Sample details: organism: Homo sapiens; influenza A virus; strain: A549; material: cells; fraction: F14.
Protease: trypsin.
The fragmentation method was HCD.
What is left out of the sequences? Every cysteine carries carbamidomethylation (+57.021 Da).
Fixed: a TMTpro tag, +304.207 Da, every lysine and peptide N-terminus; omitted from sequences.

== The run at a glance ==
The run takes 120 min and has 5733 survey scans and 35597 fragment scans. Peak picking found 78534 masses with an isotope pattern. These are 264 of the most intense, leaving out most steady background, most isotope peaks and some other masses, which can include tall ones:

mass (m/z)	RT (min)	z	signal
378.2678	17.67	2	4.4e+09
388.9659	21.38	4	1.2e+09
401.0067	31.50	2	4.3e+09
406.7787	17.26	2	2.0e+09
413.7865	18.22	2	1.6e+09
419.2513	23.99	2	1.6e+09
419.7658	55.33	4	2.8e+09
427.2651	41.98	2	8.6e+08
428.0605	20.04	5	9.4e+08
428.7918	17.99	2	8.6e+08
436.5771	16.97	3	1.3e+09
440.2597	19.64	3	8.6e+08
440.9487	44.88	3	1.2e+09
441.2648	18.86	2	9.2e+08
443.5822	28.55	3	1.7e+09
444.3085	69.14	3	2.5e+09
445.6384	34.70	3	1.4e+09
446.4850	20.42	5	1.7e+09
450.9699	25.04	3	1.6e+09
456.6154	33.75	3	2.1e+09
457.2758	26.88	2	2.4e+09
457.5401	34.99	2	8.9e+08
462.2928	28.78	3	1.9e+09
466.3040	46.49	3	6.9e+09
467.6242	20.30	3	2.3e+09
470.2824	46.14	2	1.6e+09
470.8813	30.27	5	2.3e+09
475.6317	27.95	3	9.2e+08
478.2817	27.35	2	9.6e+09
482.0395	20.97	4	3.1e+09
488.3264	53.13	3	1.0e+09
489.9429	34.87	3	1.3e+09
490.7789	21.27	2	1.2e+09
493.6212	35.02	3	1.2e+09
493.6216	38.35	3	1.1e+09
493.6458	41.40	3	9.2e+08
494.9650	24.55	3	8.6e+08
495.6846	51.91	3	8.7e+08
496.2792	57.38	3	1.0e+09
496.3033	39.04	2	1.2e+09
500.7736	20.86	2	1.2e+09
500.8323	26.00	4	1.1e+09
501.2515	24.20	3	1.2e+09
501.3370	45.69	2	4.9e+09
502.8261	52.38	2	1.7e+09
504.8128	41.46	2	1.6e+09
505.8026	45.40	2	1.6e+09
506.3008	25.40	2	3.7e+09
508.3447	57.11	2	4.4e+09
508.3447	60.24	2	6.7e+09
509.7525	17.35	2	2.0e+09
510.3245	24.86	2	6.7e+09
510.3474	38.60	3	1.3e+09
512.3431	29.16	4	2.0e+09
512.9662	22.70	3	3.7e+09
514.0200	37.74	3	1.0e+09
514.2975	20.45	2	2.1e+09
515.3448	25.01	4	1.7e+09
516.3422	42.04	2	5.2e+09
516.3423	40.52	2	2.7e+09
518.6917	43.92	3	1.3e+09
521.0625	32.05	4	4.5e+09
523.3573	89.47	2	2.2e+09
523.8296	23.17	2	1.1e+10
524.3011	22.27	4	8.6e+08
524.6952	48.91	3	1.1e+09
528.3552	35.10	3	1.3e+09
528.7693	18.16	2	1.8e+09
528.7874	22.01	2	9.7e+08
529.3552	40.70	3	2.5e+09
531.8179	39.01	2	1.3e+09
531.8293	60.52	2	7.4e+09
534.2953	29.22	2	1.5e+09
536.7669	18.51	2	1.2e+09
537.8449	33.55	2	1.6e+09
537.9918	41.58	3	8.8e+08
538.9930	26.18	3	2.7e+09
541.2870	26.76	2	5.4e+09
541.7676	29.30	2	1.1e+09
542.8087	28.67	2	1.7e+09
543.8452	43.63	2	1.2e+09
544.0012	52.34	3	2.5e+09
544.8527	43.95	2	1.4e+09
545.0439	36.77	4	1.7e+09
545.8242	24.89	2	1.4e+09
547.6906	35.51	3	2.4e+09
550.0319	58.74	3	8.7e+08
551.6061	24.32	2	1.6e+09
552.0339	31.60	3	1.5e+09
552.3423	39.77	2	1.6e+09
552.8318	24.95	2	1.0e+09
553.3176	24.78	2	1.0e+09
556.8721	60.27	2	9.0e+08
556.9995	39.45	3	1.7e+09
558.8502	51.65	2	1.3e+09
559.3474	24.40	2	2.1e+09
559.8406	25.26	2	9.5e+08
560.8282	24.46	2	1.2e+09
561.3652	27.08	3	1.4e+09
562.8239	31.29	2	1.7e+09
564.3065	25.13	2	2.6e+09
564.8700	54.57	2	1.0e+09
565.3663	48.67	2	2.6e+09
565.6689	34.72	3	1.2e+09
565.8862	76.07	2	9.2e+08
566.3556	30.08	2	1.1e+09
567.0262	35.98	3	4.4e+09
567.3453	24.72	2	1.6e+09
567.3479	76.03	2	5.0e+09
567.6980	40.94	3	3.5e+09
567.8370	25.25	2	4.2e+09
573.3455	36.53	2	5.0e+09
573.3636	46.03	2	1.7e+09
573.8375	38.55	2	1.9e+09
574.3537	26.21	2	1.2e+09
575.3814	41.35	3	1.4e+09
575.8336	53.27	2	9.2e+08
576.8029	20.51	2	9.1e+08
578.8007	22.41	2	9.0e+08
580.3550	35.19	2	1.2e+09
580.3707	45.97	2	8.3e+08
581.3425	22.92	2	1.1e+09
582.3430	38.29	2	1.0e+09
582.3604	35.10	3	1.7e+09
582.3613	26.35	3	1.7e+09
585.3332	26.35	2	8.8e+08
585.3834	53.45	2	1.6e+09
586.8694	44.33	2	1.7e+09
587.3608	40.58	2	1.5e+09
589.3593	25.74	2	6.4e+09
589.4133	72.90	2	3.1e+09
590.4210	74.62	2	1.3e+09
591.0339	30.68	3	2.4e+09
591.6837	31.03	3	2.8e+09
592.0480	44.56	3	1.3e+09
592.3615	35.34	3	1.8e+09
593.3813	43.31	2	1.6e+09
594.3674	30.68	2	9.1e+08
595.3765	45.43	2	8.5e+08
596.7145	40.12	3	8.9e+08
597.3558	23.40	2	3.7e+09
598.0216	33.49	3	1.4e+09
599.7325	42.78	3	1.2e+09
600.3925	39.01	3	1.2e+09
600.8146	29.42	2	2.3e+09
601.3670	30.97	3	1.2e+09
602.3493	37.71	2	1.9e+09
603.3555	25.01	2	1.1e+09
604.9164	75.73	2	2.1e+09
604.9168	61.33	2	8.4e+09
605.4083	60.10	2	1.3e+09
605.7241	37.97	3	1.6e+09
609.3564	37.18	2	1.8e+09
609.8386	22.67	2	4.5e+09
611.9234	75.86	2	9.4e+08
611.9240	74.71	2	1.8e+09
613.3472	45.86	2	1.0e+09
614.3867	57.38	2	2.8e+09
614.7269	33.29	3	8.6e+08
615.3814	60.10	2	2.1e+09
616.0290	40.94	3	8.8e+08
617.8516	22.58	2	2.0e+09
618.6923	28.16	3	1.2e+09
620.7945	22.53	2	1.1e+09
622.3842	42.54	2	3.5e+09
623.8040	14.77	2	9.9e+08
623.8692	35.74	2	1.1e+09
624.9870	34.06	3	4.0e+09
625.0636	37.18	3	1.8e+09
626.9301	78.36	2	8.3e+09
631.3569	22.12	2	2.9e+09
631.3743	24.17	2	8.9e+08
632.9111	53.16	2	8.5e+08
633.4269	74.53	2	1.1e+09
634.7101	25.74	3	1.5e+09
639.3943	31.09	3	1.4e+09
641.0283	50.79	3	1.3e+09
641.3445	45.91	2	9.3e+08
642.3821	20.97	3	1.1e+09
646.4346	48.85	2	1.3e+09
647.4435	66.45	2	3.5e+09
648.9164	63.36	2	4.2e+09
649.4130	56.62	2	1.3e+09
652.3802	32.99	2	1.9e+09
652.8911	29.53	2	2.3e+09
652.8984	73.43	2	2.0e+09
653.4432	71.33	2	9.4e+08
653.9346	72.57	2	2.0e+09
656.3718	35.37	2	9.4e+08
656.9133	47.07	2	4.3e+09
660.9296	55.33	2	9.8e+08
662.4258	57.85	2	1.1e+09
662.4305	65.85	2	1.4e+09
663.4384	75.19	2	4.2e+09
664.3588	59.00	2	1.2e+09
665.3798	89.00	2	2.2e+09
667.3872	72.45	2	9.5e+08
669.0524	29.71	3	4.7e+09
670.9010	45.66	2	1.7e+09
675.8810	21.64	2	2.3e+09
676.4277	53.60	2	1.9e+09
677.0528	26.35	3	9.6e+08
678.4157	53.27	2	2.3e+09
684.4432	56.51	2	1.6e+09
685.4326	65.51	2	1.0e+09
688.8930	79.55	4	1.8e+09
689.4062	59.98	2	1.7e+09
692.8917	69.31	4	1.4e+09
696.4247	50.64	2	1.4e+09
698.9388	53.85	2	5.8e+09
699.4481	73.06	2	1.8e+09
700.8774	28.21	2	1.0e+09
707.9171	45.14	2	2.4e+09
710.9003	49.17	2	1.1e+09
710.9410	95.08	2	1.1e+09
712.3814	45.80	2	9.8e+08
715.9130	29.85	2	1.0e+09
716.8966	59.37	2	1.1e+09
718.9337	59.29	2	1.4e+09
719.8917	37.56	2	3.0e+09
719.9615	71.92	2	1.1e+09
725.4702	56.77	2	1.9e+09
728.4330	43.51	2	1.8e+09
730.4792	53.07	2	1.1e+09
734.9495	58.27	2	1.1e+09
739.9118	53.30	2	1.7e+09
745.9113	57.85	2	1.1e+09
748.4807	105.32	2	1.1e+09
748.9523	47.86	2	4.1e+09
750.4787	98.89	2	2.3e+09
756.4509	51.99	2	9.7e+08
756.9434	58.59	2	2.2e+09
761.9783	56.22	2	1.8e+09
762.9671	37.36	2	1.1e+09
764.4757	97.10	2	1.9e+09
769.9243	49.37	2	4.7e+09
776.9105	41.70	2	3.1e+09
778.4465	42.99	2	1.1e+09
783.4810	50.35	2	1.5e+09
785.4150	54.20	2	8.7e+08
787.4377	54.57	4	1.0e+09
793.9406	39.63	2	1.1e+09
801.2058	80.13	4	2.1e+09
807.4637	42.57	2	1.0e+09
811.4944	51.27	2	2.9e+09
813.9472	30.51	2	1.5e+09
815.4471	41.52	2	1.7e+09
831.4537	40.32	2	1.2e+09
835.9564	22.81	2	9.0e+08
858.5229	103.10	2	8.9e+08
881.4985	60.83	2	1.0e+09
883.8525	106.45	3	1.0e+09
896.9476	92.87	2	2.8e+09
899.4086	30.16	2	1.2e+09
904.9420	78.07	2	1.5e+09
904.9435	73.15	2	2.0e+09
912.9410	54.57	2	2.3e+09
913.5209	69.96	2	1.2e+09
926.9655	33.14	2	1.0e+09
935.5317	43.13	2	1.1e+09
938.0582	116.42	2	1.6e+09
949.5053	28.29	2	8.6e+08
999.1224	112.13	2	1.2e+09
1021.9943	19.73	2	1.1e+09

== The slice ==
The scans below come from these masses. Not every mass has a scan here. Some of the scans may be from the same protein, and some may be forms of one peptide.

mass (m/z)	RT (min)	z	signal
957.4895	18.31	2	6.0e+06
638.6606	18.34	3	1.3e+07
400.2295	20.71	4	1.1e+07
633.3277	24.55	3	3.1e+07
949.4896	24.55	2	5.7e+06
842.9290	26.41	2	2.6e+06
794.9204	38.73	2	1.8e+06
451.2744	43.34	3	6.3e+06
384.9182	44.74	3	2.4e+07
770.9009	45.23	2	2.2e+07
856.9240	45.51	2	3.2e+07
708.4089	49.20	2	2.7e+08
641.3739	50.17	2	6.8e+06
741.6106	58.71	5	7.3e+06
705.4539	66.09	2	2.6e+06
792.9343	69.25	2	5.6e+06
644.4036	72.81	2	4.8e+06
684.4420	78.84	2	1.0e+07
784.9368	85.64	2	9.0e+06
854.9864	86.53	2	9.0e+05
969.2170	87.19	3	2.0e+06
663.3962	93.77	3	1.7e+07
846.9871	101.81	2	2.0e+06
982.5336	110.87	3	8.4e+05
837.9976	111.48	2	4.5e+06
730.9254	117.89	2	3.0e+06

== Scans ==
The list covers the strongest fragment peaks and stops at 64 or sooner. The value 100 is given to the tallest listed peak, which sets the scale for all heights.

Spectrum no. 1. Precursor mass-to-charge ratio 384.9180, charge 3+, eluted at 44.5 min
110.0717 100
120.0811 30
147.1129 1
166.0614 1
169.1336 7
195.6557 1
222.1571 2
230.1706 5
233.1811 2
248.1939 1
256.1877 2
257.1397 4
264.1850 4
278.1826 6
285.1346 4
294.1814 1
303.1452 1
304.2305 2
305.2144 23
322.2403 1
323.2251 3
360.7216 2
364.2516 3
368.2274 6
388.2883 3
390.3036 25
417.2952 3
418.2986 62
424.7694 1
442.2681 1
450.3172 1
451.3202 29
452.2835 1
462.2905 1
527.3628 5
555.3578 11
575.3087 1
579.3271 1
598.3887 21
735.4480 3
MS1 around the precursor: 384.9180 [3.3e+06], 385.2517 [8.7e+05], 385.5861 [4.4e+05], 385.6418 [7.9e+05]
Top hit: no reliable match

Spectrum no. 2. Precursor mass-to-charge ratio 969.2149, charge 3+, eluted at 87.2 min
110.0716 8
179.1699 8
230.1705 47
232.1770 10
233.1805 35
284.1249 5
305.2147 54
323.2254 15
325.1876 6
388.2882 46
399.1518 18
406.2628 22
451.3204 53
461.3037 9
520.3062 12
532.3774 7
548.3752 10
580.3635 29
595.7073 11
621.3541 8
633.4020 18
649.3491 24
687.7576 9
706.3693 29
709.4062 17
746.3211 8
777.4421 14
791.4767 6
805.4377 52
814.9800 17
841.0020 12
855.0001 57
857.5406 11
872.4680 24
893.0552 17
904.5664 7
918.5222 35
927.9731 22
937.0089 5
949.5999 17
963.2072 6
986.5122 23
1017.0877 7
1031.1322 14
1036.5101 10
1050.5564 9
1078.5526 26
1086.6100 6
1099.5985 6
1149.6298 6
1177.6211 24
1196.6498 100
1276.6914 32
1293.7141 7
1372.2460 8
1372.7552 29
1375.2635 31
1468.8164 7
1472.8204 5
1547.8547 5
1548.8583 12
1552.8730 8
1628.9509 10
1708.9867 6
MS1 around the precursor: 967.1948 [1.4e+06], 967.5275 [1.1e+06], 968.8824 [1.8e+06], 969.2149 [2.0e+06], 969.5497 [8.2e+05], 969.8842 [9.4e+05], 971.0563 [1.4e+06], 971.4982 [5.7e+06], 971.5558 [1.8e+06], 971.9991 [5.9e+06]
Top hit: TNEGVLCVVKPLNYEEK via the M+1 peak (confidence 0.99)
From: Desmocollin-2 (DSC2, Q02487)
Peak assignments: 305.2147 -> cleaved tag | 325.1876 -> int PLN | 406.2628 -> b1 | 451.3204 -> y1 | 520.3062 -> b2 | 532.3774 -> int VK | 580.3635 -> y2 | 621.3541 -> a3 | 649.3491 -> b3 | 706.3693 -> b4 | 709.4062 -> y3 | 777.4421 -> a5 | 791.4767 -> int CVVK | 805.4377 -> b5 | 814.9800 -> y8(2+) | 855.0001 -> b10(2+) | 872.4680 -> y4 | 918.5222 -> b6 | 963.2072 -> parent-NH3(3+) | 986.5122 -> y5 | 1017.0877 -> b13(2+) | 1050.5564 -> a7 | 1078.5526 -> b7 | 1099.5985 -> y6 | 1149.6298 -> a8 | 1177.6211 -> b8 | 1196.6498 -> y7 | 1276.6914 -> b9 | 1628.9509 -> y8 | 1708.9867 -> b10

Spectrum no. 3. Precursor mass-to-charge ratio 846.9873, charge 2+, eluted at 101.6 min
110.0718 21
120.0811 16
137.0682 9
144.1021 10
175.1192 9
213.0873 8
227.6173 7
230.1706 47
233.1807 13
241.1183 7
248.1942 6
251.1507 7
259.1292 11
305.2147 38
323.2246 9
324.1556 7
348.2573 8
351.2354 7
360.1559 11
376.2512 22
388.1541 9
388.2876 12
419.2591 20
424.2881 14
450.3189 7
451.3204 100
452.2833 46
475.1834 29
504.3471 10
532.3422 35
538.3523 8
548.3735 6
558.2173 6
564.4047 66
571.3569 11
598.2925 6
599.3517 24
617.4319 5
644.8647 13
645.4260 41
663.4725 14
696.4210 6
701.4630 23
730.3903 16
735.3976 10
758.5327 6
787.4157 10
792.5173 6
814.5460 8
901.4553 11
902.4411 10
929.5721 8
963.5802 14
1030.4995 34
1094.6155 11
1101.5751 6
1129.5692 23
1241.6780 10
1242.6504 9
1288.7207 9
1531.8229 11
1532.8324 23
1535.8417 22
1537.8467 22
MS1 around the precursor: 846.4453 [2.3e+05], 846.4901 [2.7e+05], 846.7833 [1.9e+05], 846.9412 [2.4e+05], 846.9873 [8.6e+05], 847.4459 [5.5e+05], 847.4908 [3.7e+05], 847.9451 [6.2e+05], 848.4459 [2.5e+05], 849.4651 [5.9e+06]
Top hit: FFMGNQ(deam)VLK (confidence 0.95)
From: X-ray repair cross-complementing protein 5 (XRCC5, P13010)
Peak assignments: 120.0811 -> immonium F | 305.2147 -> cleaved tag | 424.2881 -> a1 | 451.3204 -> y1 | 452.2833 -> b1 | 564.4047 -> y2 | 571.3569 -> a2 | 599.3517 -> b2 | 663.4725 -> y3 | 730.3903 -> b3 | 787.4157 -> b4 | 792.5173 -> y4 | 901.4553 -> b5 | 963.5802 -> y6 | 1030.4995 -> b6 | 1094.6155 -> y7 | 1101.5751 -> a7 | 1129.5692 -> b7 | 1241.6780 -> y8 | 1242.6504 -> b8

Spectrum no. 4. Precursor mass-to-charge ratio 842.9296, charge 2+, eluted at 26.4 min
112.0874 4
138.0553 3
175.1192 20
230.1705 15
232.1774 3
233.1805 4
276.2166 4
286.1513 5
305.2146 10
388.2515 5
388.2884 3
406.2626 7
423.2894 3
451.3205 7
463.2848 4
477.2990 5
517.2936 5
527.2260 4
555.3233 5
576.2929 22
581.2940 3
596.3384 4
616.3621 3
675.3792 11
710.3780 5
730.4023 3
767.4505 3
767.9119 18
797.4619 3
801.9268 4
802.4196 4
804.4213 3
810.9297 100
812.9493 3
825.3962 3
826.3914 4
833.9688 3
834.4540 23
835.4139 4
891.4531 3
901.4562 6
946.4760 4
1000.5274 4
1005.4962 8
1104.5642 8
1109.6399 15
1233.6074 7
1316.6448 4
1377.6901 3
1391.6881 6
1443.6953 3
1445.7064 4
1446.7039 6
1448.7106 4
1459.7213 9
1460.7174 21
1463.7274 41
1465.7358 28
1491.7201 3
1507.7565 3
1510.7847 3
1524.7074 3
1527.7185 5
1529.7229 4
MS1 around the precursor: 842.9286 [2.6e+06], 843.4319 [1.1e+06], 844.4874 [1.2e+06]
Top hit: M(ox)EVNSESTALQR (confidence 0.90)
From: Mediator of RNA polymerase II transcription subunit 13-like (MED13L, Q71F56)
Peak assignments: 112.0874 -> immonium R-NH3 | 175.1192 -> y1 | 286.1513 -> y2-NH3 | 305.2146 -> cleaved tag | 517.2936 -> b2-CH4SO | 581.2940 -> b2 | 616.3621 -> b3-CH4SO | 675.3792 -> y6 | 730.4023 -> b4-CH4SO | 804.4213 -> y7 | 810.9297 -> parent-CH4SO(2+) | 891.4531 -> y8 | 946.4760 -> b6-CH4SO | 1005.4962 -> y9 | 1104.5642 -> y10 | 1233.6074 -> y11

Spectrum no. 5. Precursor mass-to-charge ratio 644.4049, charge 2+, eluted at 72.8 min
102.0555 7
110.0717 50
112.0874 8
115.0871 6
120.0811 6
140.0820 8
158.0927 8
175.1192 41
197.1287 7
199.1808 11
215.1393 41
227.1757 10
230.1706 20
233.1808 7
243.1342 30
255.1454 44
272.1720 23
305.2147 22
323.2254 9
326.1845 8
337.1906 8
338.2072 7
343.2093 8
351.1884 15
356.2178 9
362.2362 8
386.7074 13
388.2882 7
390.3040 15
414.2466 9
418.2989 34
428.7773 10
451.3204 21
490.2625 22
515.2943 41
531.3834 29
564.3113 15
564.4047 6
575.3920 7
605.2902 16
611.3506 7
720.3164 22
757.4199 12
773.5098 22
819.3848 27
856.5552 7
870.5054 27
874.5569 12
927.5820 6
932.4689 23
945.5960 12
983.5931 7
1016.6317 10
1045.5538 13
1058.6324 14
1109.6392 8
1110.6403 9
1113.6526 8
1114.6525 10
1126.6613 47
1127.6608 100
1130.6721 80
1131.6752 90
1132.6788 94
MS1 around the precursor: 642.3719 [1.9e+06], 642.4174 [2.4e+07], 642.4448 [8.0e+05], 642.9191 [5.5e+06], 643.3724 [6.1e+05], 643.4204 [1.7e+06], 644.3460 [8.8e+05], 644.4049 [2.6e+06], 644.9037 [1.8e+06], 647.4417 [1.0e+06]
Top hit: LLLETAAPR (confidence 0.99)
From: Axin-1 (AXIN1, O15169)
Peak assignments: 102.0555 -> immonium E | 112.0874 -> immonium R-NH3 | 158.0927 -> y1-NH3 | 175.1192 -> y1 | 255.1454 -> y2-NH3 | 272.1720 -> y2 | 305.2147 -> cleaved tag | 326.1845 -> y3-NH3 | 338.2072 -> int LLE-H2O | 343.2093 -> y3 | 356.2178 -> int LLE | 390.3040 -> a1 | 414.2466 -> y4 | 418.2989 -> b1 | 515.2943 -> y5 | 531.3834 -> b2 | 757.4199 -> y7 | 773.5098 -> b4 | 856.5552 -> b5-H2O | 870.5054 -> y8 | 874.5569 -> b5 | 927.5820 -> b6-H2O | 945.5960 -> b6 | 1016.6317 -> b7

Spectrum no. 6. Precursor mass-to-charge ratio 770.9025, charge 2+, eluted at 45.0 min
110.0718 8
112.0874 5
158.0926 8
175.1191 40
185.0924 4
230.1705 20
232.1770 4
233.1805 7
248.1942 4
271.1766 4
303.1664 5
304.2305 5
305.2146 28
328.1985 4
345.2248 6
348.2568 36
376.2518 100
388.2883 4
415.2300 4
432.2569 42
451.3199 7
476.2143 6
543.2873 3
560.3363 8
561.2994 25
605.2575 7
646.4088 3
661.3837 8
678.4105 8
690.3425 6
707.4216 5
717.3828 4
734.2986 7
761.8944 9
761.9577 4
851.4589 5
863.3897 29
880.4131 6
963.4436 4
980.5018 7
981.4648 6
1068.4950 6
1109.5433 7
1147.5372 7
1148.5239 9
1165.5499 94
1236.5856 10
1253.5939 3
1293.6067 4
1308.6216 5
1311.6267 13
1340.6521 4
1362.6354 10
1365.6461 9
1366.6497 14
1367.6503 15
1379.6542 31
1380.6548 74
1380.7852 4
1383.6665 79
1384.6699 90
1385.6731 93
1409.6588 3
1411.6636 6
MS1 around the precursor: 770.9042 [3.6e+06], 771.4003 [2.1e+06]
Top hit: APSTW(kyn)EESGLR (confidence 0.90)
From: rRNA methyltransferase 3, mitochondrial (MRM3, Q9HC36)
Peak assignments: 112.0874 -> immonium R-NH3 | 158.0926 -> y1-NH3 | 175.1191 -> y1 | 185.0924 -> int PS | 271.1766 -> y2-NH3 | 305.2146 -> cleaved tag | 328.1985 -> y3-NH3 | 345.2248 -> y3 | 348.2568 -> a1 | 376.2518 -> b1 | 415.2300 -> y4-NH3 | 432.2569 -> y4 | 476.2143 -> int PSTW(kyn) | 543.2873 -> y5-H2O | 560.3363 -> b3 | 561.2994 -> y5 | 605.2575 -> int PSTW(kyn)E | 661.3837 -> b4 | 690.3425 -> y6 | 734.2986 -> int PSTW(kyn)EE | 761.8944 -> parent-H2O(2+) | 851.4589 -> b5 | 863.3897 -> y7-NH3 | 880.4131 -> y7 | 980.5018 -> b6 | 981.4648 -> y8 | 1068.4950 -> y9 | 1109.5433 -> b7 | 1147.5372 -> y10-H2O | 1148.5239 -> y10-NH3 | 1165.5499 -> y10 | 1253.5939 -> b9

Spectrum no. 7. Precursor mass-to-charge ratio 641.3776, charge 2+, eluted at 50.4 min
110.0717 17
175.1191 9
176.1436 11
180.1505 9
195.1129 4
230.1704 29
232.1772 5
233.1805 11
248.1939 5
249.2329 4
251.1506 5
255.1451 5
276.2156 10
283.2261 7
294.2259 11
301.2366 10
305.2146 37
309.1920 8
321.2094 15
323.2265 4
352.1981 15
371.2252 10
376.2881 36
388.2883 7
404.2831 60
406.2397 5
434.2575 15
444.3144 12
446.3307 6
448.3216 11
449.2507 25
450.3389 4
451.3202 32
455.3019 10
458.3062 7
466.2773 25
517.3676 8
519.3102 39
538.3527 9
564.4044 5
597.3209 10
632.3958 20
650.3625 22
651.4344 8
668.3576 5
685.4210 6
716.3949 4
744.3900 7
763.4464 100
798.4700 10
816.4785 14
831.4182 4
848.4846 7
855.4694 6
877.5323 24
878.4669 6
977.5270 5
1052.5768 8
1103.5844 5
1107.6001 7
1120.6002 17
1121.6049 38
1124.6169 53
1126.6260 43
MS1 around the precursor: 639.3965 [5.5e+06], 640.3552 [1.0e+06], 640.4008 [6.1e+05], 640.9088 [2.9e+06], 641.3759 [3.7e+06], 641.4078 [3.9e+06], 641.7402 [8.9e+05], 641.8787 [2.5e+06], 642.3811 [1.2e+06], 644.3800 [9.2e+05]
Top hit: VDIPSPPPR (confidence 0.99)
From: Kelch domain-containing protein 4 (KLHDC4, Q8TBB5)
Peak assignments: 175.1191 -> y1 | 255.1451 -> y2-NH3 | 305.2146 -> cleaved tag | 352.1981 -> y3-NH3 | 376.2881 -> a1 | 404.2831 -> b1 | 449.2507 -> y4-NH3 | 466.2773 -> y4 | 519.3102 -> b2 | 632.3958 -> b3 | 650.3625 -> y6 | 763.4464 -> y7 | 798.4700 -> b5-H2O | 816.4785 -> b5 | 878.4669 -> y8

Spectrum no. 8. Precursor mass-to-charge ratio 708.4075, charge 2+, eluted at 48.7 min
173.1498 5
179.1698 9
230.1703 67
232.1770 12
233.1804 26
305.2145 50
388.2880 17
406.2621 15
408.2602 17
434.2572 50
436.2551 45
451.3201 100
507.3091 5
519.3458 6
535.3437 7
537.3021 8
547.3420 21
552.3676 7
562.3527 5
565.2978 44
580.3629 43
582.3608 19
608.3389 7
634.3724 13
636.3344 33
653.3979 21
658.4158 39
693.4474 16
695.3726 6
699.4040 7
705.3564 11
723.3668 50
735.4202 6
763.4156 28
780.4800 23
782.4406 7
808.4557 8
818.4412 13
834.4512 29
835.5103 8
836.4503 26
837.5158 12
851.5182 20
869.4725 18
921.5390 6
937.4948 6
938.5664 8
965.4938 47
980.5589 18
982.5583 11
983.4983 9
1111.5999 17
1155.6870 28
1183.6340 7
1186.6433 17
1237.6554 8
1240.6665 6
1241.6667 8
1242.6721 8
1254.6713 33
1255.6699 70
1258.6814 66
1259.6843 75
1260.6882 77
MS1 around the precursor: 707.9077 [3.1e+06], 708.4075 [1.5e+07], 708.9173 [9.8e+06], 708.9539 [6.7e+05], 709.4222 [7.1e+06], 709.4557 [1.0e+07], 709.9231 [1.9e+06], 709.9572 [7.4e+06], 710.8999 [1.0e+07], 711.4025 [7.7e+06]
Top hit: EISEAMK (confidence 0.99)
From: Kinetochore-associated protein NSL1 homolog (NSL1, Q96IY1)
Peak assignments: 305.2145 -> cleaved tag | 406.2621 -> a1 | 434.2572 -> b1 | 451.3201 -> y1 | 519.3458 -> a2 | 547.3420 -> b2 | 582.3608 -> y2 | 634.3724 -> b3 | 653.3979 -> y3 | 699.4040 -> parent-H2O(2+) | 735.4202 -> a4 | 763.4156 -> b4 | 782.4406 -> y4 | 834.4512 -> b5 | 869.4725 -> y5 | 937.4948 -> a6 | 965.4938 -> b6 | 982.5583 -> y6

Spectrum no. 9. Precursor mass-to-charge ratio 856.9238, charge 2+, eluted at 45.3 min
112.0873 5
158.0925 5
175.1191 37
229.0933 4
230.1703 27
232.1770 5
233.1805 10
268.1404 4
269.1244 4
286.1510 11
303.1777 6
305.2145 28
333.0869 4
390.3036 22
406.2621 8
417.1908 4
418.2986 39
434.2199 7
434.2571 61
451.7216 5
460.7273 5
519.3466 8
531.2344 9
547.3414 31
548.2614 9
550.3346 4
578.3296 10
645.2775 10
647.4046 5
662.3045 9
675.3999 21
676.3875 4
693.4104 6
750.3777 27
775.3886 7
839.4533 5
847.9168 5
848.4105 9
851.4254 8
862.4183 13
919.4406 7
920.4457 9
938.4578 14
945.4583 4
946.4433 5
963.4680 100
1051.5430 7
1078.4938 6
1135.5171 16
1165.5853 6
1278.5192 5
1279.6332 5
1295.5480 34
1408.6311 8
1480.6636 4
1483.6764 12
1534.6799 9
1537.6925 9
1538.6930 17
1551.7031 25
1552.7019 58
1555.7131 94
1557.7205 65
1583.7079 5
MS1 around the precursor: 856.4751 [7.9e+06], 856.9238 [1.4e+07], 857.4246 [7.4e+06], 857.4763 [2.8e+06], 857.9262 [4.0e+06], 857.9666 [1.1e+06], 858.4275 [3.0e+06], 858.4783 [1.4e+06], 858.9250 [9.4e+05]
Top hit: LCGDTSLNNMQR (confidence 0.99)
From: Importin-5 (IPO5, O00410)
Peak assignments: 112.0873 -> immonium R-NH3 | 158.0925 -> y1-NH3 | 175.1191 -> y1 | 229.0933 -> int NN | 286.1510 -> y2-NH3 | 303.1777 -> y2 | 305.2145 -> cleaved tag | 333.0869 -> int CGD | 390.3036 -> a1 | 417.1908 -> y3-NH3 | 418.2986 -> b1 | 434.2199 -> y3 | 531.2344 -> y4-NH3 | 548.2614 -> y4 | 550.3346 -> a2 | 578.3296 -> b2 | 645.2775 -> y5-NH3 | 662.3045 -> y5 | 750.3777 -> b4 | 775.3886 -> y6 | 847.9168 -> parent-H2O(2+) | 848.4105 -> parent-NH3(2+) | 851.4254 -> b5 | 862.4183 -> y7 | 920.4457 -> b6-H2O | 938.4578 -> b6 | 945.4583 -> y8-H2O | 946.4433 -> y8-NH3 | 963.4680 -> y8 | 1051.5430 -> b7 | 1078.4938 -> y9 | 1135.5171 -> y10 | 1165.5853 -> b8 | 1278.5192 -> y11-NH3 | 1279.6332 -> b9 | 1295.5480 -> y11

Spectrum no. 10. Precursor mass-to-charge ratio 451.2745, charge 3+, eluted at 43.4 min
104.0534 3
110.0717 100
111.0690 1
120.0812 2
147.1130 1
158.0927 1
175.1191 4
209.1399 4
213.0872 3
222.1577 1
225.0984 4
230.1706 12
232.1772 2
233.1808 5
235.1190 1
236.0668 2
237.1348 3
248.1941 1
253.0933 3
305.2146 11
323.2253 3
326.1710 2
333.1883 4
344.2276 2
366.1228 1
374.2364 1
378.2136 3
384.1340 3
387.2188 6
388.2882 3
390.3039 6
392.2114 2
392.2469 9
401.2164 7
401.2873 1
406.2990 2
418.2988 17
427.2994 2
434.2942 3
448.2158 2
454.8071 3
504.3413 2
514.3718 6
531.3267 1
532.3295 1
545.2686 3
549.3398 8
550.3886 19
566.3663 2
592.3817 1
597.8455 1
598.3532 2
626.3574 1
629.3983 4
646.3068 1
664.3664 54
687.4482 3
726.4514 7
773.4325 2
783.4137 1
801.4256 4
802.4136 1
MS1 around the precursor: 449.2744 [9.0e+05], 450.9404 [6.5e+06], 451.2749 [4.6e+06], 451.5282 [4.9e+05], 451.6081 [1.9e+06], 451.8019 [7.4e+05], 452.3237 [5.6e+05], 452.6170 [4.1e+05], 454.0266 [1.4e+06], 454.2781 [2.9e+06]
Top hit: SPHPDILIR (confidence 0.98)
From: Dehydrodolichyl diphosphate synthase complex subunit DHDDS (DHDDS, Q86SQ9)
Peak assignments: 110.0717 -> immonium H | 158.0927 -> y1-NH3 | 175.1191 -> y1 | 305.2146 -> cleaved tag | 326.1710 -> int PDI | 392.2469 -> b1 | 401.2873 -> y3 | 514.3718 -> y4 | 626.3574 -> b3 | 629.3983 -> y5 | 726.4514 -> y6

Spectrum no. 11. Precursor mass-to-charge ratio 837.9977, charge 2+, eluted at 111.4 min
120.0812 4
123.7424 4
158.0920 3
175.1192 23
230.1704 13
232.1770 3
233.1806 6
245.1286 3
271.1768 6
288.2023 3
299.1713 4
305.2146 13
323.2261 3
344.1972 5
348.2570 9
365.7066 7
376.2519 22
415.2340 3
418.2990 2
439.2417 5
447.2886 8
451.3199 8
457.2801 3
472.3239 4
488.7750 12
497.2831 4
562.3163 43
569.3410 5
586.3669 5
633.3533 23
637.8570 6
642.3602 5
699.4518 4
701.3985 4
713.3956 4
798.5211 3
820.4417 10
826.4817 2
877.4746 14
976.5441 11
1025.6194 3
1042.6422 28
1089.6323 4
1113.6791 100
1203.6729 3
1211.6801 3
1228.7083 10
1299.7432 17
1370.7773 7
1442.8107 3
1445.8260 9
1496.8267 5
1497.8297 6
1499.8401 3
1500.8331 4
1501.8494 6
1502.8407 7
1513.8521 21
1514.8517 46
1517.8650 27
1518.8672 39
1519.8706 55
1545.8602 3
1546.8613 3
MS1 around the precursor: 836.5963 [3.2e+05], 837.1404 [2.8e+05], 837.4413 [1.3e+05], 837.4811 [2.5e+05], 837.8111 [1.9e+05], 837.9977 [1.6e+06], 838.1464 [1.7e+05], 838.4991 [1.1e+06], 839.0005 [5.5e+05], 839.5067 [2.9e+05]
Top hit: AADAPFVINAIIR (confidence 0.99)
From: Transmembrane protein 231 (TMEM231, Q9H6L2)
Peak assignments: 120.0812 -> immonium F | 158.0920 -> y1-NH3 | 175.1192 -> y1 | 245.1286 -> int PF | 271.1768 -> y2-NH3 | 288.2023 -> y2 | 299.1713 -> int INA | 305.2146 -> cleaved tag | 344.1972 -> int PFV | 348.2570 -> a1 | 376.2519 -> b1 | 415.2340 -> int APFV | 447.2886 -> b2 | 457.2801 -> int PFVI | 472.3239 -> y4 | 562.3163 -> b3 | 569.3410 -> y5-NH3 | 586.3669 -> y5 | 633.3533 -> b4 | 642.3602 -> int PFVINA | 699.4518 -> y6 | 798.5211 -> y7 | 877.4746 -> b6 | 976.5441 -> b7 | 1025.6194 -> y9-NH3 | 1042.6422 -> y9 | 1089.6323 -> b8 | 1113.6791 -> y10 | 1203.6729 -> b9 | 1211.6801 -> y11-NH3 | 1228.7083 -> y11 | 1299.7432 -> y12 | 1370.7773 -> b11-NH3

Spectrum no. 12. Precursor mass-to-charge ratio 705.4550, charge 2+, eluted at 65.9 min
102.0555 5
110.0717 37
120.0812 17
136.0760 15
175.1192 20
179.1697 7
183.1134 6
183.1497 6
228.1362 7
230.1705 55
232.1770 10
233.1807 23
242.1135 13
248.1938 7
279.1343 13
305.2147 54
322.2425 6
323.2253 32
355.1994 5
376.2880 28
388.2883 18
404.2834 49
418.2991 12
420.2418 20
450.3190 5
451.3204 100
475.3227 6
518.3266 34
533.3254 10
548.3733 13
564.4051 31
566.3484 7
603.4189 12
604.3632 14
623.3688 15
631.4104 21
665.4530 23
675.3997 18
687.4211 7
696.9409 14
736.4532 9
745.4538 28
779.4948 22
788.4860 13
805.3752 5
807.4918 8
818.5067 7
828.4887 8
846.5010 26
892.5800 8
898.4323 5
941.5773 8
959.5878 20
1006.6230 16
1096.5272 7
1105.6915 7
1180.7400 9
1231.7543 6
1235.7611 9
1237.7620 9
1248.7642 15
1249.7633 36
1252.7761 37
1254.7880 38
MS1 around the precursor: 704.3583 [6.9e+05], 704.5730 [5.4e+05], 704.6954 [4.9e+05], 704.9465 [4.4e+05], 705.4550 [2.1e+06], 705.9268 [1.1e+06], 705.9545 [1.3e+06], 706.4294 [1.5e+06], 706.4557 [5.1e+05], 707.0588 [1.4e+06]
Top hit: VNLNTIK (confidence 0.99)
From: Suppressor of SWI4 1 homolog (PPAN, Q9NQ55)
Peak assignments: 305.2147 -> cleaved tag | 376.2880 -> a1 | 404.2834 -> b1 | 451.3204 -> y1 | 518.3266 -> b2 | 564.4051 -> y2 | 603.4189 -> a3 | 631.4104 -> b3 | 665.4530 -> y3 | 696.9409 -> parent-NH3(2+) | 745.4538 -> b4 | 779.4948 -> y4 | 818.5067 -> a5 | 828.4887 -> b5-H2O | 846.5010 -> b5 | 892.5800 -> y5 | 941.5773 -> b6-H2O | 959.5878 -> b6 | 1006.6230 -> y6
Likely interfering peptide: DLAALGDK/2 at m/z 705.93, with 533.3254 -> b2 | 566.3484 -> y2 | 604.3632 -> b3 | 623.3688 -> y3 | 675.3997 -> b4 | 736.4532 -> y4 | 788.4860 -> b5 | 807.4918 -> y5

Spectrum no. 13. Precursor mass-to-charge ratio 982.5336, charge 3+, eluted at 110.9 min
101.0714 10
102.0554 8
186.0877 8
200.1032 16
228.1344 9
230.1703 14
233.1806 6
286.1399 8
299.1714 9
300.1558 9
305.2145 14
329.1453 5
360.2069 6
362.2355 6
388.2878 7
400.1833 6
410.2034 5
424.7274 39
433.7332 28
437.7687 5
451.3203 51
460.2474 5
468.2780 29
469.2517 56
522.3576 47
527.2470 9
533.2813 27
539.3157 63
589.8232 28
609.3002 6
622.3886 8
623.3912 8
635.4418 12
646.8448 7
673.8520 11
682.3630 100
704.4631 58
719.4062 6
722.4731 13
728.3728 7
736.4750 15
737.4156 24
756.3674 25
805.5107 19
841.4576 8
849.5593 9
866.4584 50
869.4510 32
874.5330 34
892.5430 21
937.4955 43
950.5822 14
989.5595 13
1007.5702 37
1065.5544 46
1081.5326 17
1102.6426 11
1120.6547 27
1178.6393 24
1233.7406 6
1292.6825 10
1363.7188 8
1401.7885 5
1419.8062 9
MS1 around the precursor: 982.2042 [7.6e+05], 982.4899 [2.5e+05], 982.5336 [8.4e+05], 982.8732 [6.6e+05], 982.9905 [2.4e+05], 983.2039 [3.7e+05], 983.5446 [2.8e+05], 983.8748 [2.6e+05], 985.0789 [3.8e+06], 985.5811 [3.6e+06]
Top hit: YAPTEAQLNAVDALIDSM(ox)SLAK (confidence 0.99)
From: X-ray repair cross-complementing protein 5 (XRCC5, P13010)
Peak assignments: 101.0714 -> immonium Q | 102.0554 -> immonium E | 286.1399 -> int AVD | 299.1714 -> int LNA | 300.1558 -> int DAL | 305.2145 -> cleaved tag | 329.1453 -> int EAQ | 400.1833 -> int NAVD | 451.3203 -> y1 | 468.2780 -> b1 | 522.3576 -> y2 | 527.2470 -> int PTEAQ | 539.3157 -> b2 | 635.4418 -> y3 | 704.4631 -> y4-H2O | 719.4062 -> b4-H2O | 722.4731 -> y4 | 737.4156 -> b4 | 805.5107 -> y5-CH4SO | 866.4584 -> b5 | 892.5430 -> y6-CH4SO | 937.4955 -> b6 | 1007.5702 -> y7-CH4SO | 1065.5544 -> b7 | 1120.6547 -> y8-CH4SO | 1178.6393 -> b8 | 1233.7406 -> y9-CH4SO | 1292.6825 -> b9 | 1363.7188 -> b10 | 1419.8062 -> y11-CH4SO

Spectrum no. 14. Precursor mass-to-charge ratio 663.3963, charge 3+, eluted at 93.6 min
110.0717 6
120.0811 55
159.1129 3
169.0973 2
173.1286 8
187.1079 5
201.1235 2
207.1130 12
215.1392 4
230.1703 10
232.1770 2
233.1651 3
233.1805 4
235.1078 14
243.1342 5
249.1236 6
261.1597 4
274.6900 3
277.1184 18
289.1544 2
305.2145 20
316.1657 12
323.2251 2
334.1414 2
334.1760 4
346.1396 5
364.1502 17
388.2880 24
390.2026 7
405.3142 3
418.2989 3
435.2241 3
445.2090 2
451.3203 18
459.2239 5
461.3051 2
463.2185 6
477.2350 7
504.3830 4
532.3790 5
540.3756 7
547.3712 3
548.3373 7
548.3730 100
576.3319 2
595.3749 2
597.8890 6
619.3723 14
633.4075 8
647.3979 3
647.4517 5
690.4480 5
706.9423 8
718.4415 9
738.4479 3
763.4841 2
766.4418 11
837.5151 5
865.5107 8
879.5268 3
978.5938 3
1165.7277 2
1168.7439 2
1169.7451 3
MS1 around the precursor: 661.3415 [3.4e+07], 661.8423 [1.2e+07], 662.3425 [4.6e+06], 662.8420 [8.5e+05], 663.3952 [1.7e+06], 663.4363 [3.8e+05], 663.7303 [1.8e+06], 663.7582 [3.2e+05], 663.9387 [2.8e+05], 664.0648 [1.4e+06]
Top hit: unidentified

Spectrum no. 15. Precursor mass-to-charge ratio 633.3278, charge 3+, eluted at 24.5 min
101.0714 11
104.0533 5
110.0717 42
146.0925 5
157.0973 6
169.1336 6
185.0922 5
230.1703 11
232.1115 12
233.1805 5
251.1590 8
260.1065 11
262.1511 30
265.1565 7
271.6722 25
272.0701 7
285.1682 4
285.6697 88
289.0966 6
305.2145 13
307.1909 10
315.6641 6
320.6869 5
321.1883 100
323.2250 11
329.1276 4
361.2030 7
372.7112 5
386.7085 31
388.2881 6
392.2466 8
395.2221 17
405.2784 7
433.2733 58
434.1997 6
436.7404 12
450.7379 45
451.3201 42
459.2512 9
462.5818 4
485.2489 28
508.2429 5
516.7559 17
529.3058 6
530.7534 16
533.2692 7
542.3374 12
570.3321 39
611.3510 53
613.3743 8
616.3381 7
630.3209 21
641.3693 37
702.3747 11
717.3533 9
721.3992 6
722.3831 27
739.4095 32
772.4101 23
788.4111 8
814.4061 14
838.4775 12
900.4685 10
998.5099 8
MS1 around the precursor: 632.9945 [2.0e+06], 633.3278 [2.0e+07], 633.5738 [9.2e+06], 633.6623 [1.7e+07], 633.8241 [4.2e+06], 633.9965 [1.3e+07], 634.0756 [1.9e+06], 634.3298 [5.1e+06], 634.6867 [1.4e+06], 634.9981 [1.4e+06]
Top hit: QHAMQCVQCK (confidence 0.99)
From: Four and a half LIM domains protein 2 (FHL2, Q14192)
Peak assignments: 101.0714 -> immonium Q | 104.0533 -> immonium M | 110.0717 -> immonium H | 232.1115 -> int MQ-CO | 260.1065 -> int MQ | 285.6697 -> b2(2+) | 289.0966 -> int QC | 305.2145 -> cleaved tag | 321.1883 -> b3(2+) | 386.7085 -> b4(2+) | 405.2784 -> a1 | 433.2733 -> b1 | 450.7379 -> b5(2+) | 451.3201 -> y1 | 530.7534 -> b6(2+) | 542.3374 -> a2 | 570.3321 -> b2 | 611.3510 -> y2 | 613.3743 -> a3 | 641.3693 -> b3 | 721.3992 -> y3-H2O | 722.3831 -> y3-NH3 | 739.4095 -> y3 | 772.4101 -> b4 | 838.4775 -> y4 | 900.4685 -> b5 | 998.5099 -> y5

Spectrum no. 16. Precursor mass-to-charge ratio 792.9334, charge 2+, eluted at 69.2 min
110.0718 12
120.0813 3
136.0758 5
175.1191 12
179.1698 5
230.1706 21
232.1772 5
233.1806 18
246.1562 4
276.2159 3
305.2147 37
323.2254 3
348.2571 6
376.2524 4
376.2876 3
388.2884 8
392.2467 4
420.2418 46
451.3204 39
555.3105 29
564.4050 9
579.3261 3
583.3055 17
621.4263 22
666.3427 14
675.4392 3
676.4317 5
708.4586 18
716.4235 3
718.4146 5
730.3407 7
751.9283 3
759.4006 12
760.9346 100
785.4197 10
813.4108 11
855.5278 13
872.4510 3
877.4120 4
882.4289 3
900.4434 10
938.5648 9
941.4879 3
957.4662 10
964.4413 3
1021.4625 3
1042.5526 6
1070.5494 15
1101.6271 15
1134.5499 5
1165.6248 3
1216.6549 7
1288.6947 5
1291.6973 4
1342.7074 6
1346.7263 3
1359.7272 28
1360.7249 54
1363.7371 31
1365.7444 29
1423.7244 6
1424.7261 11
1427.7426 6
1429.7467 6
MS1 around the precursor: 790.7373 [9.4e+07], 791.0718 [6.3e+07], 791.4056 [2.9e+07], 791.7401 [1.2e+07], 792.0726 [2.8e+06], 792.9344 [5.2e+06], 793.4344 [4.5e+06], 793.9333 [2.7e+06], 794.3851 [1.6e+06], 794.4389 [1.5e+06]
Top hit: DYM(ox)FSGLK (confidence 0.99)
From: Protein XRP2 (RP2, O75695)
Peak assignments: 120.0813 -> immonium F | 136.0758 -> immonium Y | 305.2147 -> cleaved tag | 392.2467 -> a1 | 420.2418 -> b1 | 451.3204 -> y1 | 555.3105 -> a2 | 564.4050 -> y2 | 583.3055 -> b2 | 621.4263 -> y3 | 666.3427 -> b3-CH4SO | 708.4586 -> y4 | 730.3407 -> b3 | 760.9346 -> parent-CH4SO(2+) | 813.4108 -> b4-CH4SO | 855.5278 -> y5 | 877.4120 -> b4 | 900.4434 -> b5-CH4SO | 938.5648 -> y6-CH4SO | 957.4662 -> b6-CH4SO | 964.4413 -> b5 | 1021.4625 -> b6 | 1070.5494 -> b7-CH4SO | 1101.6271 -> y7-CH4SO | 1134.5499 -> b7 | 1165.6248 -> y7

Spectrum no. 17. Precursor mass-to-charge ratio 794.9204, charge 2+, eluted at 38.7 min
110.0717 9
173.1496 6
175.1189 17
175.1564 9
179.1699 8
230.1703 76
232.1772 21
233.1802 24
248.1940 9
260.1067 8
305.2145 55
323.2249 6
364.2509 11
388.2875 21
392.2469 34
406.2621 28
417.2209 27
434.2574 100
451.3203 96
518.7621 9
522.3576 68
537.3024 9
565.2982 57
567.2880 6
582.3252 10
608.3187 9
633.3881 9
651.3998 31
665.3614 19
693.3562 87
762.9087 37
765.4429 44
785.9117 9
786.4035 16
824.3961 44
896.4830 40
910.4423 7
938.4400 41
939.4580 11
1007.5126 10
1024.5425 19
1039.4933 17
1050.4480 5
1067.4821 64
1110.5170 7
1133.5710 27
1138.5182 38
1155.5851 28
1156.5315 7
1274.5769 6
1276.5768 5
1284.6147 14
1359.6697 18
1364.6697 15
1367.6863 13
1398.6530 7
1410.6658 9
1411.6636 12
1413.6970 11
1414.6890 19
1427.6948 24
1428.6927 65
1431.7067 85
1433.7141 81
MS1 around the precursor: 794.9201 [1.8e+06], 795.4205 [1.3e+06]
Top hit: EMQMNEAK (confidence 0.99)
From: Autophagy-related protein 16-1 (ATG16L1, Q676U5)
Peak assignments: 260.1067 -> int MQ | 305.2145 -> cleaved tag | 406.2621 -> a1 | 434.2574 -> b1 | 451.3203 -> y1 | 522.3576 -> y2 | 537.3024 -> a2 | 565.2982 -> b2 | 633.3881 -> y3-H2O | 651.3998 -> y3 | 665.3614 -> a3 | 693.3562 -> b3 | 765.4429 -> y4 | 785.9117 -> parent-H2O(2+) | 786.4035 -> parent-NH3(2+) | 824.3961 -> b4 | 896.4830 -> y5 | 910.4423 -> a5 | 938.4400 -> b5 | 1007.5126 -> y6-NH3 | 1024.5425 -> y6 | 1039.4933 -> a6 | 1050.4480 -> b6-NH3 | 1067.4821 -> b6 | 1138.5182 -> b7 | 1155.5851 -> y7

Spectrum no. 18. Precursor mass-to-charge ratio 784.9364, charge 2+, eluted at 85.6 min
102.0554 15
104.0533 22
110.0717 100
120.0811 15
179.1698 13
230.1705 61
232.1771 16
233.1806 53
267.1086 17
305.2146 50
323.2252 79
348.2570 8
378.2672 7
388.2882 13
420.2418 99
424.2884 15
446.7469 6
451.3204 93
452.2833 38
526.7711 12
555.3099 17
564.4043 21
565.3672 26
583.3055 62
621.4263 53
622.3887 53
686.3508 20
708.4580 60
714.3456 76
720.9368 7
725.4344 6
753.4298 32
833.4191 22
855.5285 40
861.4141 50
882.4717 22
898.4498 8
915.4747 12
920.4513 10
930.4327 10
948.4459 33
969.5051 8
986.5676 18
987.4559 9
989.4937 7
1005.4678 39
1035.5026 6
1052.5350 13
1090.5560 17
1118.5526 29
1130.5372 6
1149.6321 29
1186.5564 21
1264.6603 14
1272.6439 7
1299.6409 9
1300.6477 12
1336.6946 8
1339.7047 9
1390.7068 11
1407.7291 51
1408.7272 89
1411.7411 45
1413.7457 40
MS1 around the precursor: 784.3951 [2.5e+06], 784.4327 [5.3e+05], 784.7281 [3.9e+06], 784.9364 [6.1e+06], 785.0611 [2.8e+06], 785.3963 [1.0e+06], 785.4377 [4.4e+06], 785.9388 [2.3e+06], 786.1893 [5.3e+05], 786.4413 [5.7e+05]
Relative to scan 16, the neutral mass is about 15.99 Da lighter. Recurring here: that scan's b1, b2, y1, y2, y3, y4 and y5. Moved by the same mass: that scan's b3 to 714.3456, b4 to 861.4141, b5 to 948.4459, b6 to 1005.4678, b7 to 1118.5526.
Top hit: DYMFSGLK (confidence 0.99)
From: Protein XRP2 (RP2, O75695)
Peak assignments: 104.0533 -> immonium M | 120.0811 -> immonium F | 305.2146 -> cleaved tag | 420.2418 -> b1 | 451.3204 -> y1 | 555.3099 -> a2 | 564.4043 -> y2 | 583.3055 -> b2 | 621.4263 -> y3 | 686.3508 -> a3 | 708.4580 -> y4 | 714.3456 -> b3 | 833.4191 -> a4 | 855.5285 -> y5 | 861.4141 -> b4 | 920.4513 -> a5 | 930.4327 -> b5-H2O | 948.4459 -> b5 | 986.5676 -> y6 | 987.4559 -> b6-H2O | 1005.4678 -> b6 | 1090.5560 -> a7 | 1118.5526 -> b7 | 1149.6321 -> y7

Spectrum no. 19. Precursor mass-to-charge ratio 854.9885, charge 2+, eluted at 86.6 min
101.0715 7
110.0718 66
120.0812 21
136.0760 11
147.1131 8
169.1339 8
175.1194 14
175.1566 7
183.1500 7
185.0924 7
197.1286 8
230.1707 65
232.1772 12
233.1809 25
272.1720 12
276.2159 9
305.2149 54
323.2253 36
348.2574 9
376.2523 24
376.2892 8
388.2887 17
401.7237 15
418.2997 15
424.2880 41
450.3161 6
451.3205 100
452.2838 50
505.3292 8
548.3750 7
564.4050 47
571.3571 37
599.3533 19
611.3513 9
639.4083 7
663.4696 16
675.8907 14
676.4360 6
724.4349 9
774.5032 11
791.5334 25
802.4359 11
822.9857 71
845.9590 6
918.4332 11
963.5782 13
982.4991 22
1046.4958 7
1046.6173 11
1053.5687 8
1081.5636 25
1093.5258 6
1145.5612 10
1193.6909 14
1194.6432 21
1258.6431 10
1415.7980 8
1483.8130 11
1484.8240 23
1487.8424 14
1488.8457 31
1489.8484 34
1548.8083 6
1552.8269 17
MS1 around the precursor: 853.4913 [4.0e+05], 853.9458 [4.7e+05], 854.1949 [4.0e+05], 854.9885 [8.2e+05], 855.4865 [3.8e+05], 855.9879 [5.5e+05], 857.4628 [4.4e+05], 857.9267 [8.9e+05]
Against scan 3, this peptide measures about 16.00 Da heavier. Recurring here: that scan's b1, b2, y1, y2, y3 and y6. Shifted by that mass: that scan's b6 to 1046.4958, b7 to 1145.5612, b8 to 1258.6431.
Top hit: FFM(ox)GN(deam)QVLK (confidence 0.98)
From: X-ray repair cross-complementing protein 5 (XRCC5, P13010)
Peak assignments: 101.0715 -> immonium Q | 120.0812 -> immonium F | 305.2149 -> cleaved tag | 424.2880 -> a1 | 451.3205 -> y1 | 452.2838 -> b1 | 564.4050 -> y2 | 571.3571 -> a2 | 599.3533 -> b2 | 663.4696 -> y3 | 774.5032 -> y4-NH3 | 791.5334 -> y4 | 822.9857 -> parent-CH4SO(2+) | 918.4332 -> b5 | 963.5782 -> y6 | 982.4991 -> b6-CH4SO | 1046.4958 -> b6 | 1046.6173 -> y7-CH4SO | 1081.5636 -> b7-CH4SO | 1145.5612 -> b7 | 1193.6909 -> y8-CH4SO | 1194.6432 -> b8-CH4SO | 1258.6431 -> b8

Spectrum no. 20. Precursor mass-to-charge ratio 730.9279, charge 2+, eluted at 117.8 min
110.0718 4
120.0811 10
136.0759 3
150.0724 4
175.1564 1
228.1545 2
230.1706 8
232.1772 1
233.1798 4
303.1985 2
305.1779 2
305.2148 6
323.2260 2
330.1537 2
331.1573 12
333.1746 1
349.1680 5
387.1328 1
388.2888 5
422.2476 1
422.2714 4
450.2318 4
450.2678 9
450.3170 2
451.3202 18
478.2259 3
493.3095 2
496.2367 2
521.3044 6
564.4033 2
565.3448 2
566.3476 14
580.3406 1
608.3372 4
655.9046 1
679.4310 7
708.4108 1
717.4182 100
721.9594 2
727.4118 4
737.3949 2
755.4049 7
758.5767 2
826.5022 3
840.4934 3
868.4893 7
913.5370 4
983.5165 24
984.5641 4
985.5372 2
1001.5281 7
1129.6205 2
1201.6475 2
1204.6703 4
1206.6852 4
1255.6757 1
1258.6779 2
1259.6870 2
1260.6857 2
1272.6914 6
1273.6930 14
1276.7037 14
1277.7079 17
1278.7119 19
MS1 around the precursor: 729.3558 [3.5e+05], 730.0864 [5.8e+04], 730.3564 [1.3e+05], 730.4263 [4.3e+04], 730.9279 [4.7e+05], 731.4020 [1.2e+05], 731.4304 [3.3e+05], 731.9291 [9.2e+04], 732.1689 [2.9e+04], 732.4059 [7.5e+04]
Top hit: none found

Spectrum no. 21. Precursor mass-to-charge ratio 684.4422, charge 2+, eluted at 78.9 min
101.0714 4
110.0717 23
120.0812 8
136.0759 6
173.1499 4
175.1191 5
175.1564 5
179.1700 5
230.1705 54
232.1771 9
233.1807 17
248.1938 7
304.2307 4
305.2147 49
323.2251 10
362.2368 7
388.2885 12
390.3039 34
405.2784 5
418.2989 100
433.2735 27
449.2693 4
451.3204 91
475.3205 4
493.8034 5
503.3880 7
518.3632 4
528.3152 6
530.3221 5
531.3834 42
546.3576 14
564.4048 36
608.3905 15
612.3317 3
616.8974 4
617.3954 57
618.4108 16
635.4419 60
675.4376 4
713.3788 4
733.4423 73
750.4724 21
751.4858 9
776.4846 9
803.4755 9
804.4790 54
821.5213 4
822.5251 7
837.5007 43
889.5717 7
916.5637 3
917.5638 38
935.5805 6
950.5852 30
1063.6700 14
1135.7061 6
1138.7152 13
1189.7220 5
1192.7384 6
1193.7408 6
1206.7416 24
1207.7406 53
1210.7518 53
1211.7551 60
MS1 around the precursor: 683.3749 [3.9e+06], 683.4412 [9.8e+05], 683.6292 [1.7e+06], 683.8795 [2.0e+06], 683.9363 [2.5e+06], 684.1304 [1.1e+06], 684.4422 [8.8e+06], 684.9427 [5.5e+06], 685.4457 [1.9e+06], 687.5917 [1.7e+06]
Top hit: LISDALK (confidence 0.99)
From: rRNA methyltransferase 3, mitochondrial (MRM3, Q9HC36)
Peak assignments: 305.2147 -> cleaved tag | 390.3039 -> a1 | 418.2989 -> b1 | 451.3204 -> y1 | 503.3880 -> a2 | 531.3834 -> b2 | 564.4048 -> y2 | 618.4108 -> b3 | 635.4419 -> y3 | 675.4376 -> parent-H2O(2+) | 733.4423 -> b4 | 750.4724 -> y4 | 776.4846 -> a5 | 804.4790 -> b5 | 837.5007 -> y5 | 889.5717 -> a6 | 917.5638 -> b6 | 950.5852 -> y6

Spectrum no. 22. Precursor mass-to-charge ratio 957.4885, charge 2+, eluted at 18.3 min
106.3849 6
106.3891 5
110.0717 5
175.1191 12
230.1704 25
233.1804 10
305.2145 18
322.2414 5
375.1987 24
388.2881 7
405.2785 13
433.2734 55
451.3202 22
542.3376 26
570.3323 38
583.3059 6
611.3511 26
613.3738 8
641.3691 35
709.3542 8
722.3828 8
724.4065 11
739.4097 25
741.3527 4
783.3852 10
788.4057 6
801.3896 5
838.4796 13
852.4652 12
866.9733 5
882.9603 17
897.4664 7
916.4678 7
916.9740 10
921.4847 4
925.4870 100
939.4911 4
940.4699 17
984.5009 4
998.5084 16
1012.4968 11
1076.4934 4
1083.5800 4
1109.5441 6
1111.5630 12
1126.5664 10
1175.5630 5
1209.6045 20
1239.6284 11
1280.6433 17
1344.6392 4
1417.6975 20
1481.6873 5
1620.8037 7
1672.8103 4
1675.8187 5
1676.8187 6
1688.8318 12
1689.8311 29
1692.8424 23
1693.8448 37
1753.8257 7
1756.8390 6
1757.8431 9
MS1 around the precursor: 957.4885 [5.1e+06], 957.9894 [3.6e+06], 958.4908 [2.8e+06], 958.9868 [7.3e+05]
Relative to scan 15, this peptide measures about 16.00 Da heavier. Shared peaks include that scan's b1, b2, b3, y1, y2, y3, y4 and y5. Shifted by that mass: that scan's b4 to 788.4057, b5 to 916.4678.
Top hit: QHAM(ox)QCVQCK (confidence 0.99)
From: Four and a half LIM domains protein 2 (FHL2, Q14192)
Peak assignments: 110.0717 -> immonium H | 305.2145 -> cleaved tag | 405.2785 -> a1 | 433.2734 -> b1 | 451.3202 -> y1 | 542.3376 -> a2 | 570.3323 -> b2 | 611.3511 -> y2 | 613.3738 -> a3 | 641.3691 -> b3 | 709.3542 -> y9-CH4SO(2+) | 722.3828 -> y3-NH3 | 724.4065 -> b4-CH4SO | 739.4097 -> y3 | 741.3527 -> y9(2+) | 788.4057 -> b4 | 838.4796 -> y4 | 852.4652 -> b5-CH4SO | 916.4678 -> b5 | 925.4870 -> parent-CH4SO(2+) | 998.5084 -> y5 | 1012.4968 -> b6-CH4SO | 1076.4934 -> b6 | 1109.5441 -> y6-NH3 | 1111.5630 -> b7-CH4SO | 1126.5664 -> y6 | 1175.5630 -> b7 | 1209.6045 -> y7-CH4SO | 1239.6284 -> b8-CH4SO | 1280.6433 -> y8-CH4SO | 1344.6392 -> y8 | 1417.6975 -> y9-CH4SO | 1481.6873 -> y9

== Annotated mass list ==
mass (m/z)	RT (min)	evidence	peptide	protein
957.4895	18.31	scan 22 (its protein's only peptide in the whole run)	QHAM(ox)QCVQCK	FHL2 (rests on one peptide)
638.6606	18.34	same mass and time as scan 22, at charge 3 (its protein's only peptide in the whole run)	QHAM(ox)QCVQCK	FHL2 (rests on one peptide)
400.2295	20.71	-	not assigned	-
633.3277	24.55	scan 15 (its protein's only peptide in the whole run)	QHAMQCVQCK	FHL2 (rests on one peptide)
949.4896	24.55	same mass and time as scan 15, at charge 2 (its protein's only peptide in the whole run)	QHAMQCVQCK	FHL2 (rests on one peptide)
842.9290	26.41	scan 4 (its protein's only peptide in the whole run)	M(ox)EVNSESTALQR	MED13L (rests on one peptide)
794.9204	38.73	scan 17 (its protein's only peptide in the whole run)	EMQMNEAK	ATG16L1 (rests on one peptide)
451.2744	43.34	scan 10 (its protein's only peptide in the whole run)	SPHPDILIR	DHDDS (rests on one peptide)
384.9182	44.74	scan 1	not assigned	-
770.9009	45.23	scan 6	APSTW(kyn)EESGLR	MRM3
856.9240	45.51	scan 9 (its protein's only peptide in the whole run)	LCGDTSLNNMQR	IPO5 (rests on one peptide)
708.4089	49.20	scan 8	EISEAMK	NSL1
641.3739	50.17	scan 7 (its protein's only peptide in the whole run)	VDIPSPPPR	KLHDC4 (rests on one peptide)
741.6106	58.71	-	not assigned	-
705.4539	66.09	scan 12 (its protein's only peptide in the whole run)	VNLNTIK	PPAN (rests on one peptide)
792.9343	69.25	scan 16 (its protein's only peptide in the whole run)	DYM(ox)FSGLK	RP2 (rests on one peptide)
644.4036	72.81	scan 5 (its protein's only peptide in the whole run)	LLLETAAPR	AXIN1 (rests on one peptide)
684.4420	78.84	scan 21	LISDALK	MRM3
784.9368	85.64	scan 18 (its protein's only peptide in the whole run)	DYMFSGLK	RP2 (rests on one peptide)
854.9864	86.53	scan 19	FFM(ox)GN(deam)QVLK	XRCC5
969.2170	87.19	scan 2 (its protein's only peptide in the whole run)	TNEGVLCVVKPLNYEEK via the M+1 peak	DSC2 (rests on one peptide)
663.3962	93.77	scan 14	not assigned	-
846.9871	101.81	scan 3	FFMGNQ(deam)VLK	XRCC5
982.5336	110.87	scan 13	YAPTEAQLNAVDALIDSM(ox)SLAK	XRCC5
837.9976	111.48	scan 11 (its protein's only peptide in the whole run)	AADAPFVINAIIR	TMEM231 (rests on one peptide)
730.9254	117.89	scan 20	not assigned	-

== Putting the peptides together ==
- Scans 3, 13 and 19: 2 peptides of X-ray repair cross-complementing protein 5 (XRCC5, P13010). These scans cover residues 355-363 and 444-465 of its 732 residues.
- Scans 6 and 21: 2 peptides of rRNA methyltransferase 3, mitochondrial (MRM3, Q9HC36). These scans cover residues 83-93 and 130-136 of its 420 residues.